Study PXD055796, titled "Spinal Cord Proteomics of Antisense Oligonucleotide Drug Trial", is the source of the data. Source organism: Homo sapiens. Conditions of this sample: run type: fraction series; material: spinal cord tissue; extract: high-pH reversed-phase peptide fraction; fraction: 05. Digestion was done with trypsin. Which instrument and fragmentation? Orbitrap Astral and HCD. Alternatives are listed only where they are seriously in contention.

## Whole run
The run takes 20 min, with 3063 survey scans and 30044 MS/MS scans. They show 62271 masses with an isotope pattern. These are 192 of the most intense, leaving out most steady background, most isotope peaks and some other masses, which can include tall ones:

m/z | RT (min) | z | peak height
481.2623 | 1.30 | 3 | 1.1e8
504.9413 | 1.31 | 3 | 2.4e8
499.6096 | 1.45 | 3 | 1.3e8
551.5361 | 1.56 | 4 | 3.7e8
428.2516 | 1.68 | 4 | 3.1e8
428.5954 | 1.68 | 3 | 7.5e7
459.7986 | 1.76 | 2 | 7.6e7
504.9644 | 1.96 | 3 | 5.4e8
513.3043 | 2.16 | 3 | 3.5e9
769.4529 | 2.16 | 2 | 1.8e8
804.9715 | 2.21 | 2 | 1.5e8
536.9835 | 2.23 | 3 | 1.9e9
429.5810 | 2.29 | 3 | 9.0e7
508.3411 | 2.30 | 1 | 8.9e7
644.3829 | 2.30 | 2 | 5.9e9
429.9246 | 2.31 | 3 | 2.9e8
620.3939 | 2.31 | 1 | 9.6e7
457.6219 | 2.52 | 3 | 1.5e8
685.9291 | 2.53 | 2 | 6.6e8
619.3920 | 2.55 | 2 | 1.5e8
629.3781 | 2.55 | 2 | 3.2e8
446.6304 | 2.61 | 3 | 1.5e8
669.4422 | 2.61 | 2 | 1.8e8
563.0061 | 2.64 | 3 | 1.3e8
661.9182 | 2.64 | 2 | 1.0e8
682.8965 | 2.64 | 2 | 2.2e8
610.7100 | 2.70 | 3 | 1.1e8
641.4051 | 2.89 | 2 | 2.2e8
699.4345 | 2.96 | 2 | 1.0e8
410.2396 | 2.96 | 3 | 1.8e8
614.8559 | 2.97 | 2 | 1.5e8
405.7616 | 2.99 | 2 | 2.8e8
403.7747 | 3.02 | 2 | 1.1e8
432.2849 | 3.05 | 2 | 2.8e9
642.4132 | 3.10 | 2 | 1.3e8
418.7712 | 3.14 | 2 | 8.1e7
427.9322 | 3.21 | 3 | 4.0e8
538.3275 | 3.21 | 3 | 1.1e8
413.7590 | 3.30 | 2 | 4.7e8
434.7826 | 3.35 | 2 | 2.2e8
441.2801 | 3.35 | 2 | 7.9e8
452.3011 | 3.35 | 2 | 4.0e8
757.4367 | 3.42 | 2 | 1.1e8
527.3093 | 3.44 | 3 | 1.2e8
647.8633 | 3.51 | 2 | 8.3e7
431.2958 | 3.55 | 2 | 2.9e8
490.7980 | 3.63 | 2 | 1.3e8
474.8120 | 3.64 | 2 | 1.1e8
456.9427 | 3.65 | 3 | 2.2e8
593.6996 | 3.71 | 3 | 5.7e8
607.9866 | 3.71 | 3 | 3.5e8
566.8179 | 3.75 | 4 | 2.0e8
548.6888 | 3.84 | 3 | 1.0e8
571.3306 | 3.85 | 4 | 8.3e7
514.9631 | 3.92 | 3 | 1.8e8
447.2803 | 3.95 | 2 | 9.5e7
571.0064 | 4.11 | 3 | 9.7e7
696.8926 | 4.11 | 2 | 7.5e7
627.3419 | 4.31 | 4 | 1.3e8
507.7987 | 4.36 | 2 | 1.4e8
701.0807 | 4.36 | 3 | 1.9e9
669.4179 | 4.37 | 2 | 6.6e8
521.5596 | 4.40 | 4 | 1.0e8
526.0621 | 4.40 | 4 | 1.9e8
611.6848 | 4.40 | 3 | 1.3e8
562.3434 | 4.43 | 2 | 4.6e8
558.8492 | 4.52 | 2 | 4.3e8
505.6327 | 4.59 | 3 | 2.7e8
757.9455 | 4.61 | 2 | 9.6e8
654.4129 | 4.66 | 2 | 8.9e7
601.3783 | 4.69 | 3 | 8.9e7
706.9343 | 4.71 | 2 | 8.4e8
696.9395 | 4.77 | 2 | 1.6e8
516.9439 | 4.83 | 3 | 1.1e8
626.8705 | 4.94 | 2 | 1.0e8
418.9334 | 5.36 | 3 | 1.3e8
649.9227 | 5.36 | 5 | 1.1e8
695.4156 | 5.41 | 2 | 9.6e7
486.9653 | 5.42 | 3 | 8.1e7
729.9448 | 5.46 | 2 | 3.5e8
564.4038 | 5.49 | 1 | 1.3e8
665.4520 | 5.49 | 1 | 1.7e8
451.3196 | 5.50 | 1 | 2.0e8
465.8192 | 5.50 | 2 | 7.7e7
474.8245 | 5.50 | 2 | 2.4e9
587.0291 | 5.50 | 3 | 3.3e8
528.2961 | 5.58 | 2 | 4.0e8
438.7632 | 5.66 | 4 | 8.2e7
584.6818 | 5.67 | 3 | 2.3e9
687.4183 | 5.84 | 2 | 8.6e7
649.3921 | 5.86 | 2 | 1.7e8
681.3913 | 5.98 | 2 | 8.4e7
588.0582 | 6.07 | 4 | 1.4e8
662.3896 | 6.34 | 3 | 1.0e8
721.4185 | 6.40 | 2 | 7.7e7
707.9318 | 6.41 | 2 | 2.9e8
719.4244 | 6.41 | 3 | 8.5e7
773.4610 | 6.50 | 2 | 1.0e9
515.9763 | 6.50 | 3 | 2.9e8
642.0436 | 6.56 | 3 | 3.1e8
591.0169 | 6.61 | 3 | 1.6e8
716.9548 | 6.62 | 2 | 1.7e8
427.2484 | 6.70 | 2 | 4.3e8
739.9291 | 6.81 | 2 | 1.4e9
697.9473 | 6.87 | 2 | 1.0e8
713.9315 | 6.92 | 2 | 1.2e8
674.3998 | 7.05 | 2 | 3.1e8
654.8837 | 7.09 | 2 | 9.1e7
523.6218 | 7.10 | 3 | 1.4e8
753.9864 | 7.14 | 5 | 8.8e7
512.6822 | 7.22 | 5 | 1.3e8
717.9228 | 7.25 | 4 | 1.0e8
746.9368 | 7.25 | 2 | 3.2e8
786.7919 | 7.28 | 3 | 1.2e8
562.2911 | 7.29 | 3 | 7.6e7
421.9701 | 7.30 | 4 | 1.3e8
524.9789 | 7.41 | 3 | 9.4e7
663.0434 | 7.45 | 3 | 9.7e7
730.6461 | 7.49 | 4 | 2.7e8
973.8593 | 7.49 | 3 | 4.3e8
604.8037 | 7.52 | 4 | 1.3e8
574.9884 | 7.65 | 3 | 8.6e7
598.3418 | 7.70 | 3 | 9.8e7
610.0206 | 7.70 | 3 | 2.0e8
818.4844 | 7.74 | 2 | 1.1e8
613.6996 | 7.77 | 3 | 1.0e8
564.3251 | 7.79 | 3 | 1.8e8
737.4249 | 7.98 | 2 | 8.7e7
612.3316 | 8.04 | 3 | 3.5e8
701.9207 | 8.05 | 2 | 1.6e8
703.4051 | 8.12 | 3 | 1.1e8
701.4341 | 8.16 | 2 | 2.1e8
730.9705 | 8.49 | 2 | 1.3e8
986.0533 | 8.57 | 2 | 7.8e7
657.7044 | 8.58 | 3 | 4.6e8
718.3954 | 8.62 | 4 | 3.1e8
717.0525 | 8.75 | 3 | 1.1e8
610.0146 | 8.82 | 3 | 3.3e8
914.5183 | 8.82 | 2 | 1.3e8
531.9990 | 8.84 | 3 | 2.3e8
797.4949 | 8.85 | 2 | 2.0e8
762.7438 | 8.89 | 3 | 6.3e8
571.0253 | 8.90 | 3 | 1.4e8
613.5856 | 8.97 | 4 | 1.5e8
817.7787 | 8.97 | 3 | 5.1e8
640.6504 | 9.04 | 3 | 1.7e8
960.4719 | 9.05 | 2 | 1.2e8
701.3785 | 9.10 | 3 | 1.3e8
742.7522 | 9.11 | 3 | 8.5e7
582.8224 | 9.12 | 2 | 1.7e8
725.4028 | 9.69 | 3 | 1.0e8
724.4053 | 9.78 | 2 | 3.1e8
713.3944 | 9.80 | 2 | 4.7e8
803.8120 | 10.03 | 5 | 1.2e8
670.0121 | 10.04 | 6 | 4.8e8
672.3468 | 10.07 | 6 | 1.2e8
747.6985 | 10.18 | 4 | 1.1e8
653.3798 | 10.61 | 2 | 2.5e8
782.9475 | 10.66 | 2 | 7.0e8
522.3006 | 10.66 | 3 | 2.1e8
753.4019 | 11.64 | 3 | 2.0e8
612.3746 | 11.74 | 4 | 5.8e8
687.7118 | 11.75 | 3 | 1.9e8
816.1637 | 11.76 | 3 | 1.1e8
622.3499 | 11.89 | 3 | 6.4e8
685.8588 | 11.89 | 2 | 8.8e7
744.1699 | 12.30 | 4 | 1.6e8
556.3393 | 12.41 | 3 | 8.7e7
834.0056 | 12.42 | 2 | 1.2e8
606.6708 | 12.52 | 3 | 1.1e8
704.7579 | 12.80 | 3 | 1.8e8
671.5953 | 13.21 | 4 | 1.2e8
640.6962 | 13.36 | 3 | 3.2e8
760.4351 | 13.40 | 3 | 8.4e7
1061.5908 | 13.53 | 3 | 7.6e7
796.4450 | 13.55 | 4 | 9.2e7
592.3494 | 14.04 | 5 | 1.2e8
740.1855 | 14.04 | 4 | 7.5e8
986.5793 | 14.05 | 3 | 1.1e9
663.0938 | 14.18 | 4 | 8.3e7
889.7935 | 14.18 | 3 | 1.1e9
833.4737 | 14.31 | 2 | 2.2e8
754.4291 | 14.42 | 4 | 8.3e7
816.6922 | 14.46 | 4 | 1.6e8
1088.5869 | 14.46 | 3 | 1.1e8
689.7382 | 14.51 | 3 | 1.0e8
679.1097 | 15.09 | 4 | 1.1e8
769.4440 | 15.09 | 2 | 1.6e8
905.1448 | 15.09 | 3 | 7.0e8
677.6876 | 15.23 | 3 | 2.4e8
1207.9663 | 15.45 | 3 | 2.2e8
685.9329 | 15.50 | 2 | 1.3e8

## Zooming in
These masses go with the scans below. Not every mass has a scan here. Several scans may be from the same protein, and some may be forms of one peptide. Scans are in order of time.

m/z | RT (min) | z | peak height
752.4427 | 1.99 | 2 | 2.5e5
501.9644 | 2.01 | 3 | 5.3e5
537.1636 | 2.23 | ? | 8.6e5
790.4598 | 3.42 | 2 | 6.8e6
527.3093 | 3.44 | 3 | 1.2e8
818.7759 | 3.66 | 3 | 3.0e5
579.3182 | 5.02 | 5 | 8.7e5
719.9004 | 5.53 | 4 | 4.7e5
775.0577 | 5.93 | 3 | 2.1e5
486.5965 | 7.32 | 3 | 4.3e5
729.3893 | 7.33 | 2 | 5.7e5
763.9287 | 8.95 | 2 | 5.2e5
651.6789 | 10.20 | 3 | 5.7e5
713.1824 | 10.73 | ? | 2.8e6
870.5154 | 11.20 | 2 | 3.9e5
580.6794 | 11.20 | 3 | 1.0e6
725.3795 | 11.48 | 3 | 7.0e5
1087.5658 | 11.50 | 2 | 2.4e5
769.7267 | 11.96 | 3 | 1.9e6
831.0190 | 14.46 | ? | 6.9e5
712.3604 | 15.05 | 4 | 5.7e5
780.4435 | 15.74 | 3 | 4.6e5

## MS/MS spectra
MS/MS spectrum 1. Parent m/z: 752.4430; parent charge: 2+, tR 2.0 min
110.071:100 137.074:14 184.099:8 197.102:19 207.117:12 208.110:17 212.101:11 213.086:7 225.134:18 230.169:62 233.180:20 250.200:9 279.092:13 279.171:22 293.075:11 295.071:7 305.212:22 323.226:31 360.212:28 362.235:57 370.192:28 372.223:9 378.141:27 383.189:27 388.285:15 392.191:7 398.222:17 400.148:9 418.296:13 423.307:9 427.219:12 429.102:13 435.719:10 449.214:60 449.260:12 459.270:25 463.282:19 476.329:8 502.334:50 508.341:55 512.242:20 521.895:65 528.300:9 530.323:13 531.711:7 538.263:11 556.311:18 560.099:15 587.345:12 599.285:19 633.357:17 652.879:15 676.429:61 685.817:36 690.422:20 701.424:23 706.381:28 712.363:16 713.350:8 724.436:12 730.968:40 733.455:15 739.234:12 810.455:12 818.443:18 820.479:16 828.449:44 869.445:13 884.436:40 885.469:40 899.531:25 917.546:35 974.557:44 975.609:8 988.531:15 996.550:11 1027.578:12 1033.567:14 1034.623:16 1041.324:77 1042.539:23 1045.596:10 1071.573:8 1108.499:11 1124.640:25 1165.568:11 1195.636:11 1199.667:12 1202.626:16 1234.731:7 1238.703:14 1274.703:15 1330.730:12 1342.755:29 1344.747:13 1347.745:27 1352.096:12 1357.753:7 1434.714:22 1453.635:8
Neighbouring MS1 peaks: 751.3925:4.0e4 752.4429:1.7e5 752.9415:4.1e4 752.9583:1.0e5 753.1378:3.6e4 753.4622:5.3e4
Leading candidate: [TMTpro]-GPAGPSGPAGK[TMTpro]
Assignment confidence: very strong, 99%
Fragment ions: 508.341 = y2 | 676.429 = y4 | 733.455 = y5 | 820.479 = y6 | 917.546 = y7 | 459.270 = y7++ | 974.557 = y8 | 1045.596 = y9 | 362.235 = b1 | 530.323 = b3 | 587.345 = b4 | 828.449 = b7 | 996.550 = b9 | 899.531 = y7-H2O | 1027.578 = y9-H2O | 1124.640 = y10-H2O | 502.334 = a3 | 305.212 = tag ion

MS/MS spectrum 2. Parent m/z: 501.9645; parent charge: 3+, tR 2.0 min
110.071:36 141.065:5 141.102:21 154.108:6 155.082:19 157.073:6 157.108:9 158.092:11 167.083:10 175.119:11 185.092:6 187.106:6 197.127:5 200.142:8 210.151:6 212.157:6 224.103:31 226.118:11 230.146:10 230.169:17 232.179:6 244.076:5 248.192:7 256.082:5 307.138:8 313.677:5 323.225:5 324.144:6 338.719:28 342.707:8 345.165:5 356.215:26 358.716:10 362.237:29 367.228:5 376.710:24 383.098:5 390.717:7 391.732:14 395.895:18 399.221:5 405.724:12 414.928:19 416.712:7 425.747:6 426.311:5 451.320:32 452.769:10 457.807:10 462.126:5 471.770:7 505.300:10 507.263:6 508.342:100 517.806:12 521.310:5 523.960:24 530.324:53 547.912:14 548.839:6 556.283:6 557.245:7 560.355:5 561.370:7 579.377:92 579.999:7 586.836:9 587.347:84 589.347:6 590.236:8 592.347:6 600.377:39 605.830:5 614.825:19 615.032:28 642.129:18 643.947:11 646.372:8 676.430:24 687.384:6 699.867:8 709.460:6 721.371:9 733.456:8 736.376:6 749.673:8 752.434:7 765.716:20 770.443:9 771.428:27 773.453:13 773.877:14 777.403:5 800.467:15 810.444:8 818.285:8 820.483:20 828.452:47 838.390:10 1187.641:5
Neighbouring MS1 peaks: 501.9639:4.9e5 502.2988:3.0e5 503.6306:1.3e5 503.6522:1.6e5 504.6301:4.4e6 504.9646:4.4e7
Same neutral mass as scan 1, at another charge and at about the same time. The peaks in common include that scan's b1, b3, b4, b7, y2, y4, y5 and y6.
Leading candidate: [TMTpro]-GPAGPSGPAGK[TMTpro]
Assignment confidence: very strong, 99%
Fragment ions: 451.320 = y1 | 508.342 = y2 | 579.377 = y3 | 676.430 = y4 | 338.719 = y4++ | 733.456 = y5 | 367.228 = y5++ | 820.483 = y6 | 362.237 = b1 | 530.324 = b3 | 587.347 = b4 | 771.428 = b6 | 828.452 = b7 | 561.370 = y3-H2O | 358.716 = y5-NH3++ | 810.444 = b7-H2O | 226.118 = internal-PAG

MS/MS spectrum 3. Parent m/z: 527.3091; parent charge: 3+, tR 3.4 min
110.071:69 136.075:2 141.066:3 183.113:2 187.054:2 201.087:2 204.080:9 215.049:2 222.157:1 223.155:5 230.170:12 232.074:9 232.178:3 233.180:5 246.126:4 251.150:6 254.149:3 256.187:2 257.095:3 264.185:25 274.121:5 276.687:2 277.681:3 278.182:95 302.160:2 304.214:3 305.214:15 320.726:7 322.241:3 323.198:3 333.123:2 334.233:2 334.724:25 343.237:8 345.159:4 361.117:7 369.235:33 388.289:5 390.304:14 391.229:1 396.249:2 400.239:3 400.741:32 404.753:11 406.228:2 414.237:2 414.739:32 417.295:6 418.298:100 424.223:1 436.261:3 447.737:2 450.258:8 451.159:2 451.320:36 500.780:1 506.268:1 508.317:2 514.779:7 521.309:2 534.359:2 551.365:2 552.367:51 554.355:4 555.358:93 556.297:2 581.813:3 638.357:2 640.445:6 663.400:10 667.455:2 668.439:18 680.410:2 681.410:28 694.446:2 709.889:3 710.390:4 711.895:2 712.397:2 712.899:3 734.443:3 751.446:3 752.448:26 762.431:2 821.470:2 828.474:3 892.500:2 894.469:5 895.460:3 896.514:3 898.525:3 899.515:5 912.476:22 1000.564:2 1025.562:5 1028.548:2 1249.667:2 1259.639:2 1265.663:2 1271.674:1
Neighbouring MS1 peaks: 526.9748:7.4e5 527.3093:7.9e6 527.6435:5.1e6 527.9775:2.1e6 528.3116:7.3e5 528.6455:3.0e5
Leading candidate: [TMTpro]-LHLC[Carbamidomethyl]AETK[TMTpro]
Assignment confidence: very strong, 99%
Fragment ions: 451.320 = y1 | 552.367 = y2 | 276.687 = y2++ | 681.410 = y3 | 752.448 = y4 | 912.476 = y5 | 1025.562 = y6 | 581.813 = y7++ | 418.298 = b1 | 555.358 = b2 | 278.182 = b2++ | 668.439 = b3 | 334.724 = b3++ | 828.474 = b4 | 414.739 = b4++ | 899.515 = b5 | 450.258 = b5++ | 1028.548 = b6 | 514.779 = b6++ | 534.359 = y2-H2O | 663.400 = y3-H2O | 734.443 = y4-H2O | 894.469 = y5-H2O | 895.460 = y5-NH3 | 447.737 = y5-H2O++ | 556.297 = b7-H2O++ | 390.304 = a1 | 640.445 = a3 | 521.309 = prec-H2O+++ | 201.087 = internal-AE | 204.080 = internal-C[Carbamidomethyl]A-CO | 223.155 = internal-HL-CO | 232.074 = internal-C[Carbamidomethyl]A | 246.126 = internal-LC[Carbamidomethyl]-CO | 251.150 = internal-HL | 274.121 = internal-LC[Carbamidomethyl] | 345.159 = internal-LC[Carbamidomethyl]A | 361.117 = internal-C[Carbamidomethyl]AE | 110.071 = imm. H | 305.214 = tag ion

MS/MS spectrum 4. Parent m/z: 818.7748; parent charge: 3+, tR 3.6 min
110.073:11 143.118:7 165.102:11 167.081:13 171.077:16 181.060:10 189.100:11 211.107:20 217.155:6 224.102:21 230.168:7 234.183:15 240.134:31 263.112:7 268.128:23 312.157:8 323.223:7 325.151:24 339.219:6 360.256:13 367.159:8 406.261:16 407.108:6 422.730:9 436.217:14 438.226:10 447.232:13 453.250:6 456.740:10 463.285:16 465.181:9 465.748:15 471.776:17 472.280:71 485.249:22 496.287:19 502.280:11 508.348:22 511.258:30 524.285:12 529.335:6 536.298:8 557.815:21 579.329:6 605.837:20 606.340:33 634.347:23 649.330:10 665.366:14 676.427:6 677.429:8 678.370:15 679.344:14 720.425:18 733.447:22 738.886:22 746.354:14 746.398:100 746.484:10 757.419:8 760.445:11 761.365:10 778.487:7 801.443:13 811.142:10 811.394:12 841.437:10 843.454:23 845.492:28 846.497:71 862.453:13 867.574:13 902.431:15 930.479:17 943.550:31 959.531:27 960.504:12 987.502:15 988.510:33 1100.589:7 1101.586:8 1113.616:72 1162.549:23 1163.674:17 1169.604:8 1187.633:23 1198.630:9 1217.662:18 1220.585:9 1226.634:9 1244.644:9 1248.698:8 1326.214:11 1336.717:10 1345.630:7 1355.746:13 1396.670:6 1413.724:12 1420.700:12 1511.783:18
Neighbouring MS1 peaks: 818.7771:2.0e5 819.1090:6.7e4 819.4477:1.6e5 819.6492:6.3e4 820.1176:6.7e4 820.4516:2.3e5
Leading candidate: [TMTpro]-TGP[Oxidation]P[Oxidation]GPSGISGPP[Oxidation]GPP[Oxidation]GPAGK[TMTpro]
Assignment confidence: moderate, 75%
Fragment ions: 508.348 = y2 | 676.427 = y4 | 733.447 = y5 | 846.497 = y6 | 943.550 = y7 | 472.280 = y7++ | 1113.616 = y9 | 605.837 = y10++ | 634.347 = y11++ | 406.261 = b1 | 463.285 = b2 | 746.398 = b5 | 843.454 = b6 | 930.479 = b7 | 987.502 = b8 | 1100.589 = b9 | 1187.633 = b10 | 1244.644 = b11 | 1511.783 = b14 | 1336.717 = y12-H2O | 1169.604 = b10-H2O | 1226.634 = b11-H2O | 268.128 = internal-P[Oxidation]GP | 325.151 = internal-GPP[Oxidation]G | 436.217 = internal-PP[Oxidation]GPA | 1101.586 = b9 M+1

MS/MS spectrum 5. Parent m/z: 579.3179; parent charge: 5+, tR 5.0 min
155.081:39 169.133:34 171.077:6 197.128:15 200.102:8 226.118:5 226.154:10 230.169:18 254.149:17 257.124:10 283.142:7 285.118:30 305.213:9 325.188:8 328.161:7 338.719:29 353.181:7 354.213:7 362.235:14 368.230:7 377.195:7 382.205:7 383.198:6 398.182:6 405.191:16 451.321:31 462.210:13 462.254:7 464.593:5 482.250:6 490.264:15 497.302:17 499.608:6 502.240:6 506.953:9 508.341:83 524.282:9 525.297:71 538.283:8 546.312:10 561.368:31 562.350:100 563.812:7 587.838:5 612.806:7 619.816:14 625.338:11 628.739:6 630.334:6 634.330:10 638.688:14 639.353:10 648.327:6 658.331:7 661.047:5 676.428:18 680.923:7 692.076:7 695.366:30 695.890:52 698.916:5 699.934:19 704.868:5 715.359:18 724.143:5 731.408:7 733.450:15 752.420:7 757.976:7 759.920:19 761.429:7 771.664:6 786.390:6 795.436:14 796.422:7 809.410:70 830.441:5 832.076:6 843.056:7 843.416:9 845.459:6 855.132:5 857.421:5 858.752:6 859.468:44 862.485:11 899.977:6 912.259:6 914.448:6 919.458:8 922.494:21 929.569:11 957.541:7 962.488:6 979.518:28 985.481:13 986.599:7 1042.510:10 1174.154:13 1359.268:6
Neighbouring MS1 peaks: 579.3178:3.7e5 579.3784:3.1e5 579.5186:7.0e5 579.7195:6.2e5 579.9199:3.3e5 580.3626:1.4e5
Leading candidate: [TMTpro]-GYP[Oxidation]GNIGPVGAAGAP[Oxidation]GPHGPVGPAGK[TMTpro]
Assignment confidence: moderate, 65%
Fragment ions: 451.321 = y1 | 508.341 = y2 | 676.428 = y4 | 338.719 = y4++ | 733.450 = y5 | 929.569 = y7 | 986.599 = y8 | 695.890 = y12++ | 731.408 = y13++ | 759.920 = y14++ | 506.953 = y14+++ | 795.436 = y15++ | 859.468 = y17++ | 638.688 = y19+++ | 752.420 = y23+++ | 362.235 = b1 | 525.297 = b2 | 695.366 = b4 | 809.410 = b5 | 922.494 = b6 | 979.518 = b7 | 561.368 = y3-H2O | 562.350 = y3-NH3 | 962.488 = b7-NH3 | 497.302 = a2 | 155.081 = internal-GP | 169.133 = internal-PV-CO | 171.077 = internal-P[Oxidation]G | 197.128 = internal-PV | 200.102 = internal-GAA | 226.118 = internal-GPA | 254.149 = internal-GPV | 257.124 = internal-GAAG | 283.142 = internal-GPAG | 285.118 = internal-P[Oxidation]GN | 325.188 = internal-PVGA | 405.191 = internal-P[Oxidation]GPH | 462.210 = internal-P[Oxidation]GPHG | 305.213 = tag ion

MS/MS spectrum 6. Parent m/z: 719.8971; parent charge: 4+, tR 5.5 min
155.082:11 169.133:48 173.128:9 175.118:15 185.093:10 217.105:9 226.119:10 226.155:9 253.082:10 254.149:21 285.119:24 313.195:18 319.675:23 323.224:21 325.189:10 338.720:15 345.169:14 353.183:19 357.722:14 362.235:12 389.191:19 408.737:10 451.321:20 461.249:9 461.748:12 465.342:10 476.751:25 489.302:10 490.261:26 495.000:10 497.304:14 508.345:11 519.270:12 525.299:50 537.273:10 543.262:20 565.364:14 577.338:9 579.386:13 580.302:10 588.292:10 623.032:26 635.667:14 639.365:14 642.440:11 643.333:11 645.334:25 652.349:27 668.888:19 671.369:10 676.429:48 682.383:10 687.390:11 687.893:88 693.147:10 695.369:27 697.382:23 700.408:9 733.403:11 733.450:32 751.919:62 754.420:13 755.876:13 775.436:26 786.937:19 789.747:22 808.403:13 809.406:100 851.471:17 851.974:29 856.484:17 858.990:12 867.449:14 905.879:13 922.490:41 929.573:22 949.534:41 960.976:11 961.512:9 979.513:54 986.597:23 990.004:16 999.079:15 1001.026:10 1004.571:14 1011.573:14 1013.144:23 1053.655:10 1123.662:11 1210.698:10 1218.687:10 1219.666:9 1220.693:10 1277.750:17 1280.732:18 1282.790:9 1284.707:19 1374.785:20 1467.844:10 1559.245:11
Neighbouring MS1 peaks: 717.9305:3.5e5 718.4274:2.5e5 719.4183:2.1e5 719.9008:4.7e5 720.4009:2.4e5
Leading candidate: [TMTpro]-GYP[Oxidation]GNIGPVGAAGAPGPHGPVGPAGK[TMTpro]
Assignment confidence: moderate, 75%
Fragment ions: 451.321 = y1 | 508.345 = y2 | 579.386 = y3 | 676.429 = y4 | 338.720 = y4++ | 733.450 = y5 | 929.573 = y7 | 986.597 = y8 | 1123.662 = y9 | 1220.693 = y10 | 1277.750 = y11 | 639.365 = y11++ | 1374.785 = y12 | 687.893 = y12++ | 751.919 = y14++ | 851.471 = y17++ | 949.534 = y19++ | 362.235 = b1 | 525.299 = b2 | 695.369 = b4 | 809.406 = b5 | 922.490 = b6 | 979.513 = b7 | 961.512 = b7-H2O | 497.304 = a2 | 155.082 = internal-GP | 226.119 = internal-GAP | 254.149 = internal-GPV | 285.119 = internal-P[Oxidation]GN | 325.189 = internal-PVGA | 389.191 = internal-PGPH | 851.974 = y17++ M+1

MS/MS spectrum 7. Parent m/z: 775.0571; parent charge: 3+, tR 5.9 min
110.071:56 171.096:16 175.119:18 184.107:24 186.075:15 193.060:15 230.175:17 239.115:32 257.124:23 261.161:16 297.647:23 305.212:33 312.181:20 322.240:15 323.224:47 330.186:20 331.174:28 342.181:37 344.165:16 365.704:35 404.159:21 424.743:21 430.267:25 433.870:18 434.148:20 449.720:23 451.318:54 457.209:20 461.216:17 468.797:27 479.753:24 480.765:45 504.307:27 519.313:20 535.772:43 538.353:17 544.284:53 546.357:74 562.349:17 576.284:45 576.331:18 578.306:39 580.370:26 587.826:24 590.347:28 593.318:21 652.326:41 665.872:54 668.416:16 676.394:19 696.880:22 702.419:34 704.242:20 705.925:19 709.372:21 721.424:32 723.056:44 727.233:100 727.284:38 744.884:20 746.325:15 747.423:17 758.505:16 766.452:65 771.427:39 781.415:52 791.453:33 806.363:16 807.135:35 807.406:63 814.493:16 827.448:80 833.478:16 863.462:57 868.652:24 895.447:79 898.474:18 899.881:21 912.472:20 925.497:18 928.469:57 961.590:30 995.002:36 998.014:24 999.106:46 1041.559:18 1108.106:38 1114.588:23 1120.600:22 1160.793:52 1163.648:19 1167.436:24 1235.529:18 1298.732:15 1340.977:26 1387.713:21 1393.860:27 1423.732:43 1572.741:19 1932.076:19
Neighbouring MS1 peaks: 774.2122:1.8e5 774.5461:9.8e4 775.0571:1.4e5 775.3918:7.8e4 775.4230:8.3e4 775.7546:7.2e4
Leading candidate: [TMTpro]-DVASAM[Oxidation]QQMLTESC[Carbamidomethyl]K[TMTpro]
Assignment confidence: strong, 90%
Fragment ions: 451.318 = y1 | 928.469 = y5 | 1041.559 = y6 | 519.313 = b2 | 590.347 = b3 | 895.447 = b6 | 562.349 = a3 | 305.212 = tag ion

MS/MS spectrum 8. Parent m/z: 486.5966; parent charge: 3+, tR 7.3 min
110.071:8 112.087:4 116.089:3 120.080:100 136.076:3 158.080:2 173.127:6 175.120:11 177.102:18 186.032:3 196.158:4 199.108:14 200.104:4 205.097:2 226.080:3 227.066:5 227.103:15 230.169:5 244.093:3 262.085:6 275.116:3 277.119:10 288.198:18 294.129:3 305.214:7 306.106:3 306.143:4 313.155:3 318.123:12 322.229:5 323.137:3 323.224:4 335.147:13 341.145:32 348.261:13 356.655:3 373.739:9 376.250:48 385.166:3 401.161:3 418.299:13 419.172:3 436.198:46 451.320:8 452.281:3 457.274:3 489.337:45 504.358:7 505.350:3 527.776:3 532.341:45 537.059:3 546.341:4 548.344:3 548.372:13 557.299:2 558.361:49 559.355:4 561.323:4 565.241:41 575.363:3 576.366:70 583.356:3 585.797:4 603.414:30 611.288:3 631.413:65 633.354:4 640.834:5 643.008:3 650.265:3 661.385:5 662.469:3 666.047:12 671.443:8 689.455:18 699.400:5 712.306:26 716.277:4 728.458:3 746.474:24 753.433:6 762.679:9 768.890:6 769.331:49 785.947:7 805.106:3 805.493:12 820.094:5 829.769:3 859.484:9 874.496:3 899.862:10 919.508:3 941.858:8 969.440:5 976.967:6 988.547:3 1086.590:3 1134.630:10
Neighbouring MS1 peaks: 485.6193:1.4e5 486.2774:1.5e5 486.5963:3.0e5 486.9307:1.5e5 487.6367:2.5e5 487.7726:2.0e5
Leading candidate: [TMTpro]-ALSIGFETC[Carbamidomethyl]R
Assignment confidence: very strong, 99%
Fragment ions: 175.120 = y1 | 335.147 = y2 | 436.198 = y3 | 565.241 = y4 | 712.306 = y5 | 356.655 = y5++ | 769.331 = y6 | 385.166 = y6++ | 969.440 = y8 | 376.250 = b1 | 489.337 = b2 | 576.366 = b3 | 689.455 = b4 | 746.474 = b5 | 318.123 = y2-NH3 | 419.172 = y3-NH3 | 558.361 = b3-H2O | 671.443 = b4-H2O | 728.458 = b5-H2O | 348.261 = a1 | 548.372 = a3 | 177.102 = internal-GF-CO | 205.097 = internal-GF | 262.085 = internal-TC[Carbamidomethyl] | 277.119 = internal-FE | 112.087 = imm. R-NH3 | 120.080 = imm. F | 305.214 = tag ion

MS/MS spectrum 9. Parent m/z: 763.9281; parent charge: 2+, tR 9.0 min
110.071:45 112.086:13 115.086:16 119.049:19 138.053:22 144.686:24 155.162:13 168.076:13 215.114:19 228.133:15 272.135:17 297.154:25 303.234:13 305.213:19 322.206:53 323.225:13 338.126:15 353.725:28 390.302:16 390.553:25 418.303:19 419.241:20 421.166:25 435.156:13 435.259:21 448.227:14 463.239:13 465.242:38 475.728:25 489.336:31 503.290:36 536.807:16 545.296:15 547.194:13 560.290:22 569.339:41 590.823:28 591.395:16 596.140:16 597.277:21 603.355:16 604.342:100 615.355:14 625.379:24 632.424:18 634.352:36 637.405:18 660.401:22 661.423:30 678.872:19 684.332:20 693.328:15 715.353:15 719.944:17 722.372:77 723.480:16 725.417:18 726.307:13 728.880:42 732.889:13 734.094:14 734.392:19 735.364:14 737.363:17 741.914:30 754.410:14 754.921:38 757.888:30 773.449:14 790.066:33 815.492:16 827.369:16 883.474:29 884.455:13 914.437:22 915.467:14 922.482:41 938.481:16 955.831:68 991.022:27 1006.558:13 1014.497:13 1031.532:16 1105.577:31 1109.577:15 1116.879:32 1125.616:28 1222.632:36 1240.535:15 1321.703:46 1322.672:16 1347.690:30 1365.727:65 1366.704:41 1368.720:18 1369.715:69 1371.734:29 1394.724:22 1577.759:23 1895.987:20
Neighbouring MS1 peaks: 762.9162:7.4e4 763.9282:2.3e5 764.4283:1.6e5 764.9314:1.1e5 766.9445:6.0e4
Leading candidate: [TMTpro]-LATAFDTTLGGR
Assignment confidence: moderate, 70%
Fragment ions: 503.290 = y5 | 604.342 = y6 | 1109.577 = y11 | 418.303 = b1 | 489.336 = b2 | 661.423 = b4 | 1125.616 = b8 | 215.114 = y2-NH3 | 272.135 = y3-NH3 | 1006.558 = b7-H2O | 390.302 = a1 | 754.921 = prec-H2O++ | 112.086 = imm. R-NH3 | 305.213 = tag ion

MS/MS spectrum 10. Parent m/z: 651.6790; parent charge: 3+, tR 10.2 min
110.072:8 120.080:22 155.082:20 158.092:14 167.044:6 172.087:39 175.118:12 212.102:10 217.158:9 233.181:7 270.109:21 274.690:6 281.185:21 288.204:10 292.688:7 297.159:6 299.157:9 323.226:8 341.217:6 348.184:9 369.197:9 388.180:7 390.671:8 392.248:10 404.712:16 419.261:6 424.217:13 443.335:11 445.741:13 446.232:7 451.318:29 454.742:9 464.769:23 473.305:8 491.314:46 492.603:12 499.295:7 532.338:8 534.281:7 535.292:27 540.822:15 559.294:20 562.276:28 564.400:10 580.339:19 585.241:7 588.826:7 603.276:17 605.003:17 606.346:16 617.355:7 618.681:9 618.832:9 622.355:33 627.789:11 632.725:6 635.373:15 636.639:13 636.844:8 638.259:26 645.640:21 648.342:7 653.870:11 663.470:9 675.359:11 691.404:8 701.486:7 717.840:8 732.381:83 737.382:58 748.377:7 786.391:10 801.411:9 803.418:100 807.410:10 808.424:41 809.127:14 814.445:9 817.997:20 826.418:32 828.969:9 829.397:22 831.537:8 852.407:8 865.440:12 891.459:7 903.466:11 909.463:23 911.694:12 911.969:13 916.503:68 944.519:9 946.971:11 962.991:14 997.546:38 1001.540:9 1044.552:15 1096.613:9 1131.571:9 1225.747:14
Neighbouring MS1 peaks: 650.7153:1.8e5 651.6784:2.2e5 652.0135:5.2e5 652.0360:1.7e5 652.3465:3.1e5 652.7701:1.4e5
Leading candidate: [TMTpro]-SVMDATQIAGLNC[Carbamidomethyl]LR
Assignment confidence: very strong, 99%
Fragment ions: 175.118 = y1 | 288.204 = y2 | 562.276 = y4 | 675.359 = y5 | 732.381 = y6 | 803.418 = y7 | 916.503 = y8 | 1044.552 = y9 | 392.248 = b1 | 491.314 = b2 | 622.355 = b3 | 737.382 = b4 | 808.424 = b5 | 909.463 = b6 | 158.092 = y1-NH3 | 786.391 = y7-NH3 | 473.305 = b2-H2O | 891.459 = b6-H2O

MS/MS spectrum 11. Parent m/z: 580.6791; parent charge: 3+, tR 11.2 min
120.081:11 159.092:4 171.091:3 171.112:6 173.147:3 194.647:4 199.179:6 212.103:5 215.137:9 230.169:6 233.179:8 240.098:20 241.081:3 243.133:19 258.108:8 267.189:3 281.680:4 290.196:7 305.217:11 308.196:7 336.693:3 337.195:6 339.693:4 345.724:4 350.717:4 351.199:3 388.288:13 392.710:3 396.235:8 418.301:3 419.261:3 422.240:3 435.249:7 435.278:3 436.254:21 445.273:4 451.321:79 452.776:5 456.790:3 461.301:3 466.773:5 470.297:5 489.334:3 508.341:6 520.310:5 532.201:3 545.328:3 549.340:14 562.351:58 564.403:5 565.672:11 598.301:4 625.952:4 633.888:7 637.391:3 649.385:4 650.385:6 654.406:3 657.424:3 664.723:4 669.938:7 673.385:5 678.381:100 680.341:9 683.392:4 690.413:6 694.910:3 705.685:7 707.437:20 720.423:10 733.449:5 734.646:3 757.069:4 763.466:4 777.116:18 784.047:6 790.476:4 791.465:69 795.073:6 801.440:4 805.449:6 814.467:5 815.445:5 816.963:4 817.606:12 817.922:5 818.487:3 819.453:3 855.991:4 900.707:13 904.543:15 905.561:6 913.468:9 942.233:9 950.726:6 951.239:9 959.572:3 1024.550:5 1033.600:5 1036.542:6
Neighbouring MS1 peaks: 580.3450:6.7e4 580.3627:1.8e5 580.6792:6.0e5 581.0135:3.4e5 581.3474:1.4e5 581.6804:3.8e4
Leading candidate: [TMTpro]-MLEILEQQK[TMTpro]
Assignment confidence: very strong, 99%
Fragment ions: 451.321 = y1 | 290.196 = y2++ | 707.437 = y3 | 436.254 = b1 | 549.340 = b2 | 678.381 = b3 | 791.465 = b4 | 904.543 = b5 | 1033.600 = b6 | 562.351 = y2-NH3 | 281.680 = y2-NH3++ | 690.413 = y3-NH3 | 819.453 = y4-NH3 | 466.773 = y5-NH3++ | 650.385 = a3 | 763.466 = a4 | 215.137 = internal-LE-CO | 240.098 = internal-EQ-H2O | 243.133 = internal-LE | 258.108 = internal-EQ

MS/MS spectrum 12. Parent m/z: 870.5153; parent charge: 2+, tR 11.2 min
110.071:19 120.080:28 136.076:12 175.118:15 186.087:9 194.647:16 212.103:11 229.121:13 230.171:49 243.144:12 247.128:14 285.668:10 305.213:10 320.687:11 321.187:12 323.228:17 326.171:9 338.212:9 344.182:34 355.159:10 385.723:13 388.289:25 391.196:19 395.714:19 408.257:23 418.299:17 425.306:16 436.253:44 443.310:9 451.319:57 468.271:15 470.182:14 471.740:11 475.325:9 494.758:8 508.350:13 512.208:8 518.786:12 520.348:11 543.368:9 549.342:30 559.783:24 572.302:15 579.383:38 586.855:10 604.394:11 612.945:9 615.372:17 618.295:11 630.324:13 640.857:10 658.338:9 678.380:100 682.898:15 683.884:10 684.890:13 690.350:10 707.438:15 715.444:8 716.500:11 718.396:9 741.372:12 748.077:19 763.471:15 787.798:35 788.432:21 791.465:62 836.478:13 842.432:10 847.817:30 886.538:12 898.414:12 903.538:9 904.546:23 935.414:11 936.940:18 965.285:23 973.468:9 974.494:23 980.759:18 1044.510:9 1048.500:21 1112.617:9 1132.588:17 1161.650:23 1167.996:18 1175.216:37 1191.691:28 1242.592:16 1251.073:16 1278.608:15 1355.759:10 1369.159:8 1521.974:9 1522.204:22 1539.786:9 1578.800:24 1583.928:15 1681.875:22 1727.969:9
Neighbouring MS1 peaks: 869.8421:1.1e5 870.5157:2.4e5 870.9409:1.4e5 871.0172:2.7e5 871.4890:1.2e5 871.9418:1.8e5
The same neutral mass as scan 11, at another charge and at about the same time. Recurring here: that scan's b1, b2, b3, b4, b5, y1 and y3.
Leading candidate: [TMTpro]-MLEILEQQK[TMTpro]
Assignment confidence: very strong, 99%
Fragment ions: 451.319 = y1 | 579.383 = y2 | 707.438 = y3 | 836.478 = y4 | 1191.691 = y7 | 436.253 = b1 | 549.342 = b2 | 678.380 = b3 | 791.465 = b4 | 904.546 = b5 | 1161.650 = b7 | 886.538 = b5-H2O | 408.257 = a1 | 763.471 = a4 | 305.213 = tag ion

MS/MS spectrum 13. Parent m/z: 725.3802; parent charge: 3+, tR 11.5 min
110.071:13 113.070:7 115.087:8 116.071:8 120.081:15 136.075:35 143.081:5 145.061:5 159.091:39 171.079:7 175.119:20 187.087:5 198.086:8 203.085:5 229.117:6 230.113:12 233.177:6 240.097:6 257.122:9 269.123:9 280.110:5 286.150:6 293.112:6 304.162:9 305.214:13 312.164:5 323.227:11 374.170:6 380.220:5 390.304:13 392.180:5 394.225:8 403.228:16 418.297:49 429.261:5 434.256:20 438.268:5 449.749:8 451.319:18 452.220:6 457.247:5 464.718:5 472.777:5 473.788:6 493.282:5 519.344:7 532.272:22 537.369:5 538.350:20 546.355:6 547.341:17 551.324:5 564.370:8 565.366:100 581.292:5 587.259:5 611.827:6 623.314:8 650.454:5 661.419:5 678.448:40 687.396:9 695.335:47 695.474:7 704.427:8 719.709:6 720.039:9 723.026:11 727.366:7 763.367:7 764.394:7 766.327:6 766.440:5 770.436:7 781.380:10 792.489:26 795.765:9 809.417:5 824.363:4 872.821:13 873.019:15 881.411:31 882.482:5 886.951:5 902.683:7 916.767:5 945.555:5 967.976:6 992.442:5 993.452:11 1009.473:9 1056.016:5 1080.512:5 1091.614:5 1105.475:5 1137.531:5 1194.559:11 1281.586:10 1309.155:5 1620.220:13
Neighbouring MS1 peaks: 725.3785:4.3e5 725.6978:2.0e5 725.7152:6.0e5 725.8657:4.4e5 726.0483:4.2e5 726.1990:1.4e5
Leading candidate: [TMTpro]-LFLNTSGQQWYEVER
Assignment confidence: very strong, 99%
Fragment ions: 175.119 = y1 | 304.162 = y2 | 403.228 = y3 | 532.272 = y4 | 695.335 = y5 | 881.411 = y6 | 1009.473 = y7 | 1137.531 = y8 | 1194.559 = y9 | 1281.586 = y10 | 418.297 = b1 | 565.366 = b2 | 678.448 = b3 | 792.489 = b4 | 286.150 = y2-H2O | 992.442 = y7-NH3 | 390.304 = a1 | 537.369 = a2 | 650.454 = a3 | 719.709 = prec-NH3+++ | 145.061 = internal-SG | 229.117 = internal-EV | 257.122 = internal-QQ | 293.112 = internal-YE | 374.170 = internal-YEV-H2O | 392.180 = internal-YEV | 120.081 = imm. F | 136.075 = imm. Y | 159.091 = imm. W | 305.214 = tag ion | 720.039 = prec-NH3+++ M+1

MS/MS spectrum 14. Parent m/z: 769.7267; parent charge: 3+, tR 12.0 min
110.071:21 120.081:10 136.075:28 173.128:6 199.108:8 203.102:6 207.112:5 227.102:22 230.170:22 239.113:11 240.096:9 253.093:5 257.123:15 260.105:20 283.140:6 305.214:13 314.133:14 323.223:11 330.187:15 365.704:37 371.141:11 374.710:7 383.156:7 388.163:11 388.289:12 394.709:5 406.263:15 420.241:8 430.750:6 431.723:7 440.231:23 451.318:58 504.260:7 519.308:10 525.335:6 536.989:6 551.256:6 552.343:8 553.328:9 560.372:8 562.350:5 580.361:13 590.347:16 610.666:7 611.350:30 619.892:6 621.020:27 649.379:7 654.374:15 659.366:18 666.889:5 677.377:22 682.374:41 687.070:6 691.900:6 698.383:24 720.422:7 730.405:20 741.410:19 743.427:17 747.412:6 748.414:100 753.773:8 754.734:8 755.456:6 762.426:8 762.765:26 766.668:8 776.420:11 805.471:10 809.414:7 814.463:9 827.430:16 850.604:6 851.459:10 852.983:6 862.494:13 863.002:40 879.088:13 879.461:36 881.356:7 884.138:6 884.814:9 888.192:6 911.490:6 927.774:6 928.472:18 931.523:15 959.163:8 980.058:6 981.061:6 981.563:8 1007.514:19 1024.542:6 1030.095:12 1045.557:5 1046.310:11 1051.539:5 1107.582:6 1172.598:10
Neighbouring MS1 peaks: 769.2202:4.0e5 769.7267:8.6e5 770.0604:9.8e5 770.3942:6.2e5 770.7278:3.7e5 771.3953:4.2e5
Relative to scan 7, this peptide measures about 15.99 Da lighter. Recurring here: scan 7's b2, b3, y1 and y5. Shifted by that mass: scan 7's b6 to 879.461.
Leading candidate: [TMTpro]-DVASAMQQMLTESC[Carbamidomethyl]K[TMTpro]
Assignment confidence: very strong, 99%
Fragment ions: 451.318 = y1 | 611.350 = y2 | 698.383 = y3 | 827.430 = y4 | 928.472 = y5 | 1172.598 = y7 | 420.241 = b1 | 519.308 = b2 | 590.347 = b3 | 677.377 = b4 | 748.414 = b5 | 879.461 = b6 | 1007.514 = b7 | 809.414 = y4-H2O | 659.366 = b4-H2O | 730.405 = b5-H2O | 562.350 = a3 | 649.379 = a4 | 720.422 = a5 | 851.459 = a6 | 388.163 = internal-MQQ | 305.214 = tag ion

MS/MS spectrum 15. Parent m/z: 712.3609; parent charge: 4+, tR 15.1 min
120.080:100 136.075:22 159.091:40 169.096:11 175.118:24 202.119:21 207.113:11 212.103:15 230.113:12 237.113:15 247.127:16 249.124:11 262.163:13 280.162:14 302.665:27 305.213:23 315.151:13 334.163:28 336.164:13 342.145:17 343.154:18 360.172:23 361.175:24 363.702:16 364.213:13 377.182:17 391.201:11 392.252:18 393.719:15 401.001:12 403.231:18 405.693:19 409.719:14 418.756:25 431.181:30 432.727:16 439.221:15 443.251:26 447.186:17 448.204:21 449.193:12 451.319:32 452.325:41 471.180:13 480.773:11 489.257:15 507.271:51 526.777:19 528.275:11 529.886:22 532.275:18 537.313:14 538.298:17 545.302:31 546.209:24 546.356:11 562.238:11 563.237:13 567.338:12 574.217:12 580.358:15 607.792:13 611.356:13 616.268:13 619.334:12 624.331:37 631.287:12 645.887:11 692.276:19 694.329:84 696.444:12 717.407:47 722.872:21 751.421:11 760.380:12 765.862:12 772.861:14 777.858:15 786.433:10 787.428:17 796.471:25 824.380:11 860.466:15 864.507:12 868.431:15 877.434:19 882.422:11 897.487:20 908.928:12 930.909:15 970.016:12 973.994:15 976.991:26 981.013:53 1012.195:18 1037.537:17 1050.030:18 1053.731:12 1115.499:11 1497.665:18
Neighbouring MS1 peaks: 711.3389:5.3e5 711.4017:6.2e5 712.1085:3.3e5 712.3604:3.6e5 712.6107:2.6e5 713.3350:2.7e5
Leading candidate: [TMTpro]-SDPLC[Carbamidomethyl]VLFLNTSGQQWYEVER via the M+1 peak
Assignment confidence: moderate, 70%
Fragment ions: 175.118 = y1 | 403.231 = y3 | 202.119 = y3++ | 532.275 = y4 | 392.252 = b1 | 507.271 = b2 | 717.407 = b4 | 877.434 = b5 | 489.257 = b2-H2O | 120.080 = imm. F | 136.075 = imm. Y | 159.091 = imm. W | 305.213 = tag ion

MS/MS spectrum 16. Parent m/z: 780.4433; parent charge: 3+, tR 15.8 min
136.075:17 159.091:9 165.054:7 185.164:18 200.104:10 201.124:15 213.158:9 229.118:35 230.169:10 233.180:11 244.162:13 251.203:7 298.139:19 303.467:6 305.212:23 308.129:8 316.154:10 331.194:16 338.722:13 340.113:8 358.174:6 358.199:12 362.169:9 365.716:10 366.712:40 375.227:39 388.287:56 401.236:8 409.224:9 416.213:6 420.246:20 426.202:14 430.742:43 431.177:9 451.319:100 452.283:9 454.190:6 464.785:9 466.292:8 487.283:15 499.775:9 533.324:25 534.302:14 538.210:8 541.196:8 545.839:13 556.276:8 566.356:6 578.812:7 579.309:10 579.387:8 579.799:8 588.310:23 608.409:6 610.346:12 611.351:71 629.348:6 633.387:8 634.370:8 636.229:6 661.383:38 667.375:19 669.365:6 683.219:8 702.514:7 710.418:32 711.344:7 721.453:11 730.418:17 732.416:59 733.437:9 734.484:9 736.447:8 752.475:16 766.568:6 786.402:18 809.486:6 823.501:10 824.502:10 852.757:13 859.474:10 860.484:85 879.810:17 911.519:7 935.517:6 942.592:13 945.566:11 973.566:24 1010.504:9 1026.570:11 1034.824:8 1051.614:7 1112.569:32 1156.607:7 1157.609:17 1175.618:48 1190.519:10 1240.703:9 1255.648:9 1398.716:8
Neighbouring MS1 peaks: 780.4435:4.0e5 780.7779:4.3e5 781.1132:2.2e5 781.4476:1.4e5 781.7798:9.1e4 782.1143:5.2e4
Leading candidate: [TMTpro]-DIQAQIDSIVELVC[Carbamidomethyl]K[TMTpro]
Assignment confidence: very strong, 99%
Fragment ions: 451.319 = y1 | 611.351 = y2 | 710.418 = y3 | 823.501 = y4 | 1051.614 = y6 | 420.246 = b1 | 533.324 = b2 | 661.383 = b3 | 732.416 = b4 | 860.484 = b5 | 973.566 = b6 | 1175.618 = b8 | 935.517 = y5-NH3 | 1157.609 = b8-H2O | 633.387 = a3 | 945.566 = a6 | 305.212 = tag ion | 824.502 = y4 M+1

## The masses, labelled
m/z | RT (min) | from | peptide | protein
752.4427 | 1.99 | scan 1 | [TMTpro]-GPAGPSGPAGK[TMTpro] | COL1A2
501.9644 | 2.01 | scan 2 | [TMTpro]-GPAGPSGPAGK[TMTpro] | COL1A2
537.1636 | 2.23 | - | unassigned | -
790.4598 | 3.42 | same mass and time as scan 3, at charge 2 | [TMTpro]-LHLC[Carbamidomethyl]AETK[TMTpro] | PLEKHB1
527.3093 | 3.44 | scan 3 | [TMTpro]-LHLC[Carbamidomethyl]AETK[TMTpro] | PLEKHB1
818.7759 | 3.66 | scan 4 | [TMTpro]-TGP[Oxidation]P[Oxidation]GPSGISGPP[Oxidation]GPP[Oxidation]GPAGK[TMTpro] (uncertain) | COL1A2, if the peptide is right
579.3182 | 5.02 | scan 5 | [TMTpro]-GYP[Oxidation]GNIGPVGAAGAP[Oxidation]GPHGPVGPAGK[TMTpro] (uncertain) | COL1A2, if the peptide is right
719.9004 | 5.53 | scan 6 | [TMTpro]-GYP[Oxidation]GNIGPVGAAGAPGPHGPVGPAGK[TMTpro] (uncertain) | COL1A2, if the peptide is right
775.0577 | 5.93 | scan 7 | [TMTpro]-DVASAM[Oxidation]QQMLTESC[Carbamidomethyl]K[TMTpro] | LRSAM1
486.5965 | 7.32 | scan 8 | [TMTpro]-ALSIGFETC[Carbamidomethyl]R | CD44
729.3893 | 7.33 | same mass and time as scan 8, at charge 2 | [TMTpro]-ALSIGFETC[Carbamidomethyl]R | CD44
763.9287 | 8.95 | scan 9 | [TMTpro]-LATAFDTTLGGR (uncertain) | HSPA4, if the peptide is right
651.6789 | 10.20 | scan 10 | [TMTpro]-SVMDATQIAGLNC[Carbamidomethyl]LR | HSPA4
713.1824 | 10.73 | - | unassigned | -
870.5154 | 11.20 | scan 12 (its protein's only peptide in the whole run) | [TMTpro]-MLEILEQQK[TMTpro] | UMPS (rests on one peptide)
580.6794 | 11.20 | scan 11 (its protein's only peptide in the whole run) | [TMTpro]-MLEILEQQK[TMTpro] | UMPS (rests on one peptide)
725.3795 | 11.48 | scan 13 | [TMTpro]-LFLNTSGQQWYEVER | CPNE3
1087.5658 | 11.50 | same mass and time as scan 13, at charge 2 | [TMTpro]-LFLNTSGQQWYEVER | CPNE3
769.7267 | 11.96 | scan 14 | [TMTpro]-DVASAMQQMLTESC[Carbamidomethyl]K[TMTpro] | LRSAM1
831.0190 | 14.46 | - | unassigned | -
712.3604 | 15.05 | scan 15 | [TMTpro]-SDPLC[Carbamidomethyl]VLFLNTSGQQWYEVER via the M+1 peak (uncertain) | CPNE3, if the peptide is right
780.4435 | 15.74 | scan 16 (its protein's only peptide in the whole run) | [TMTpro]-DIQAQIDSIVELVC[Carbamidomethyl]K[TMTpro] | FBXO21 (rests on one peptide)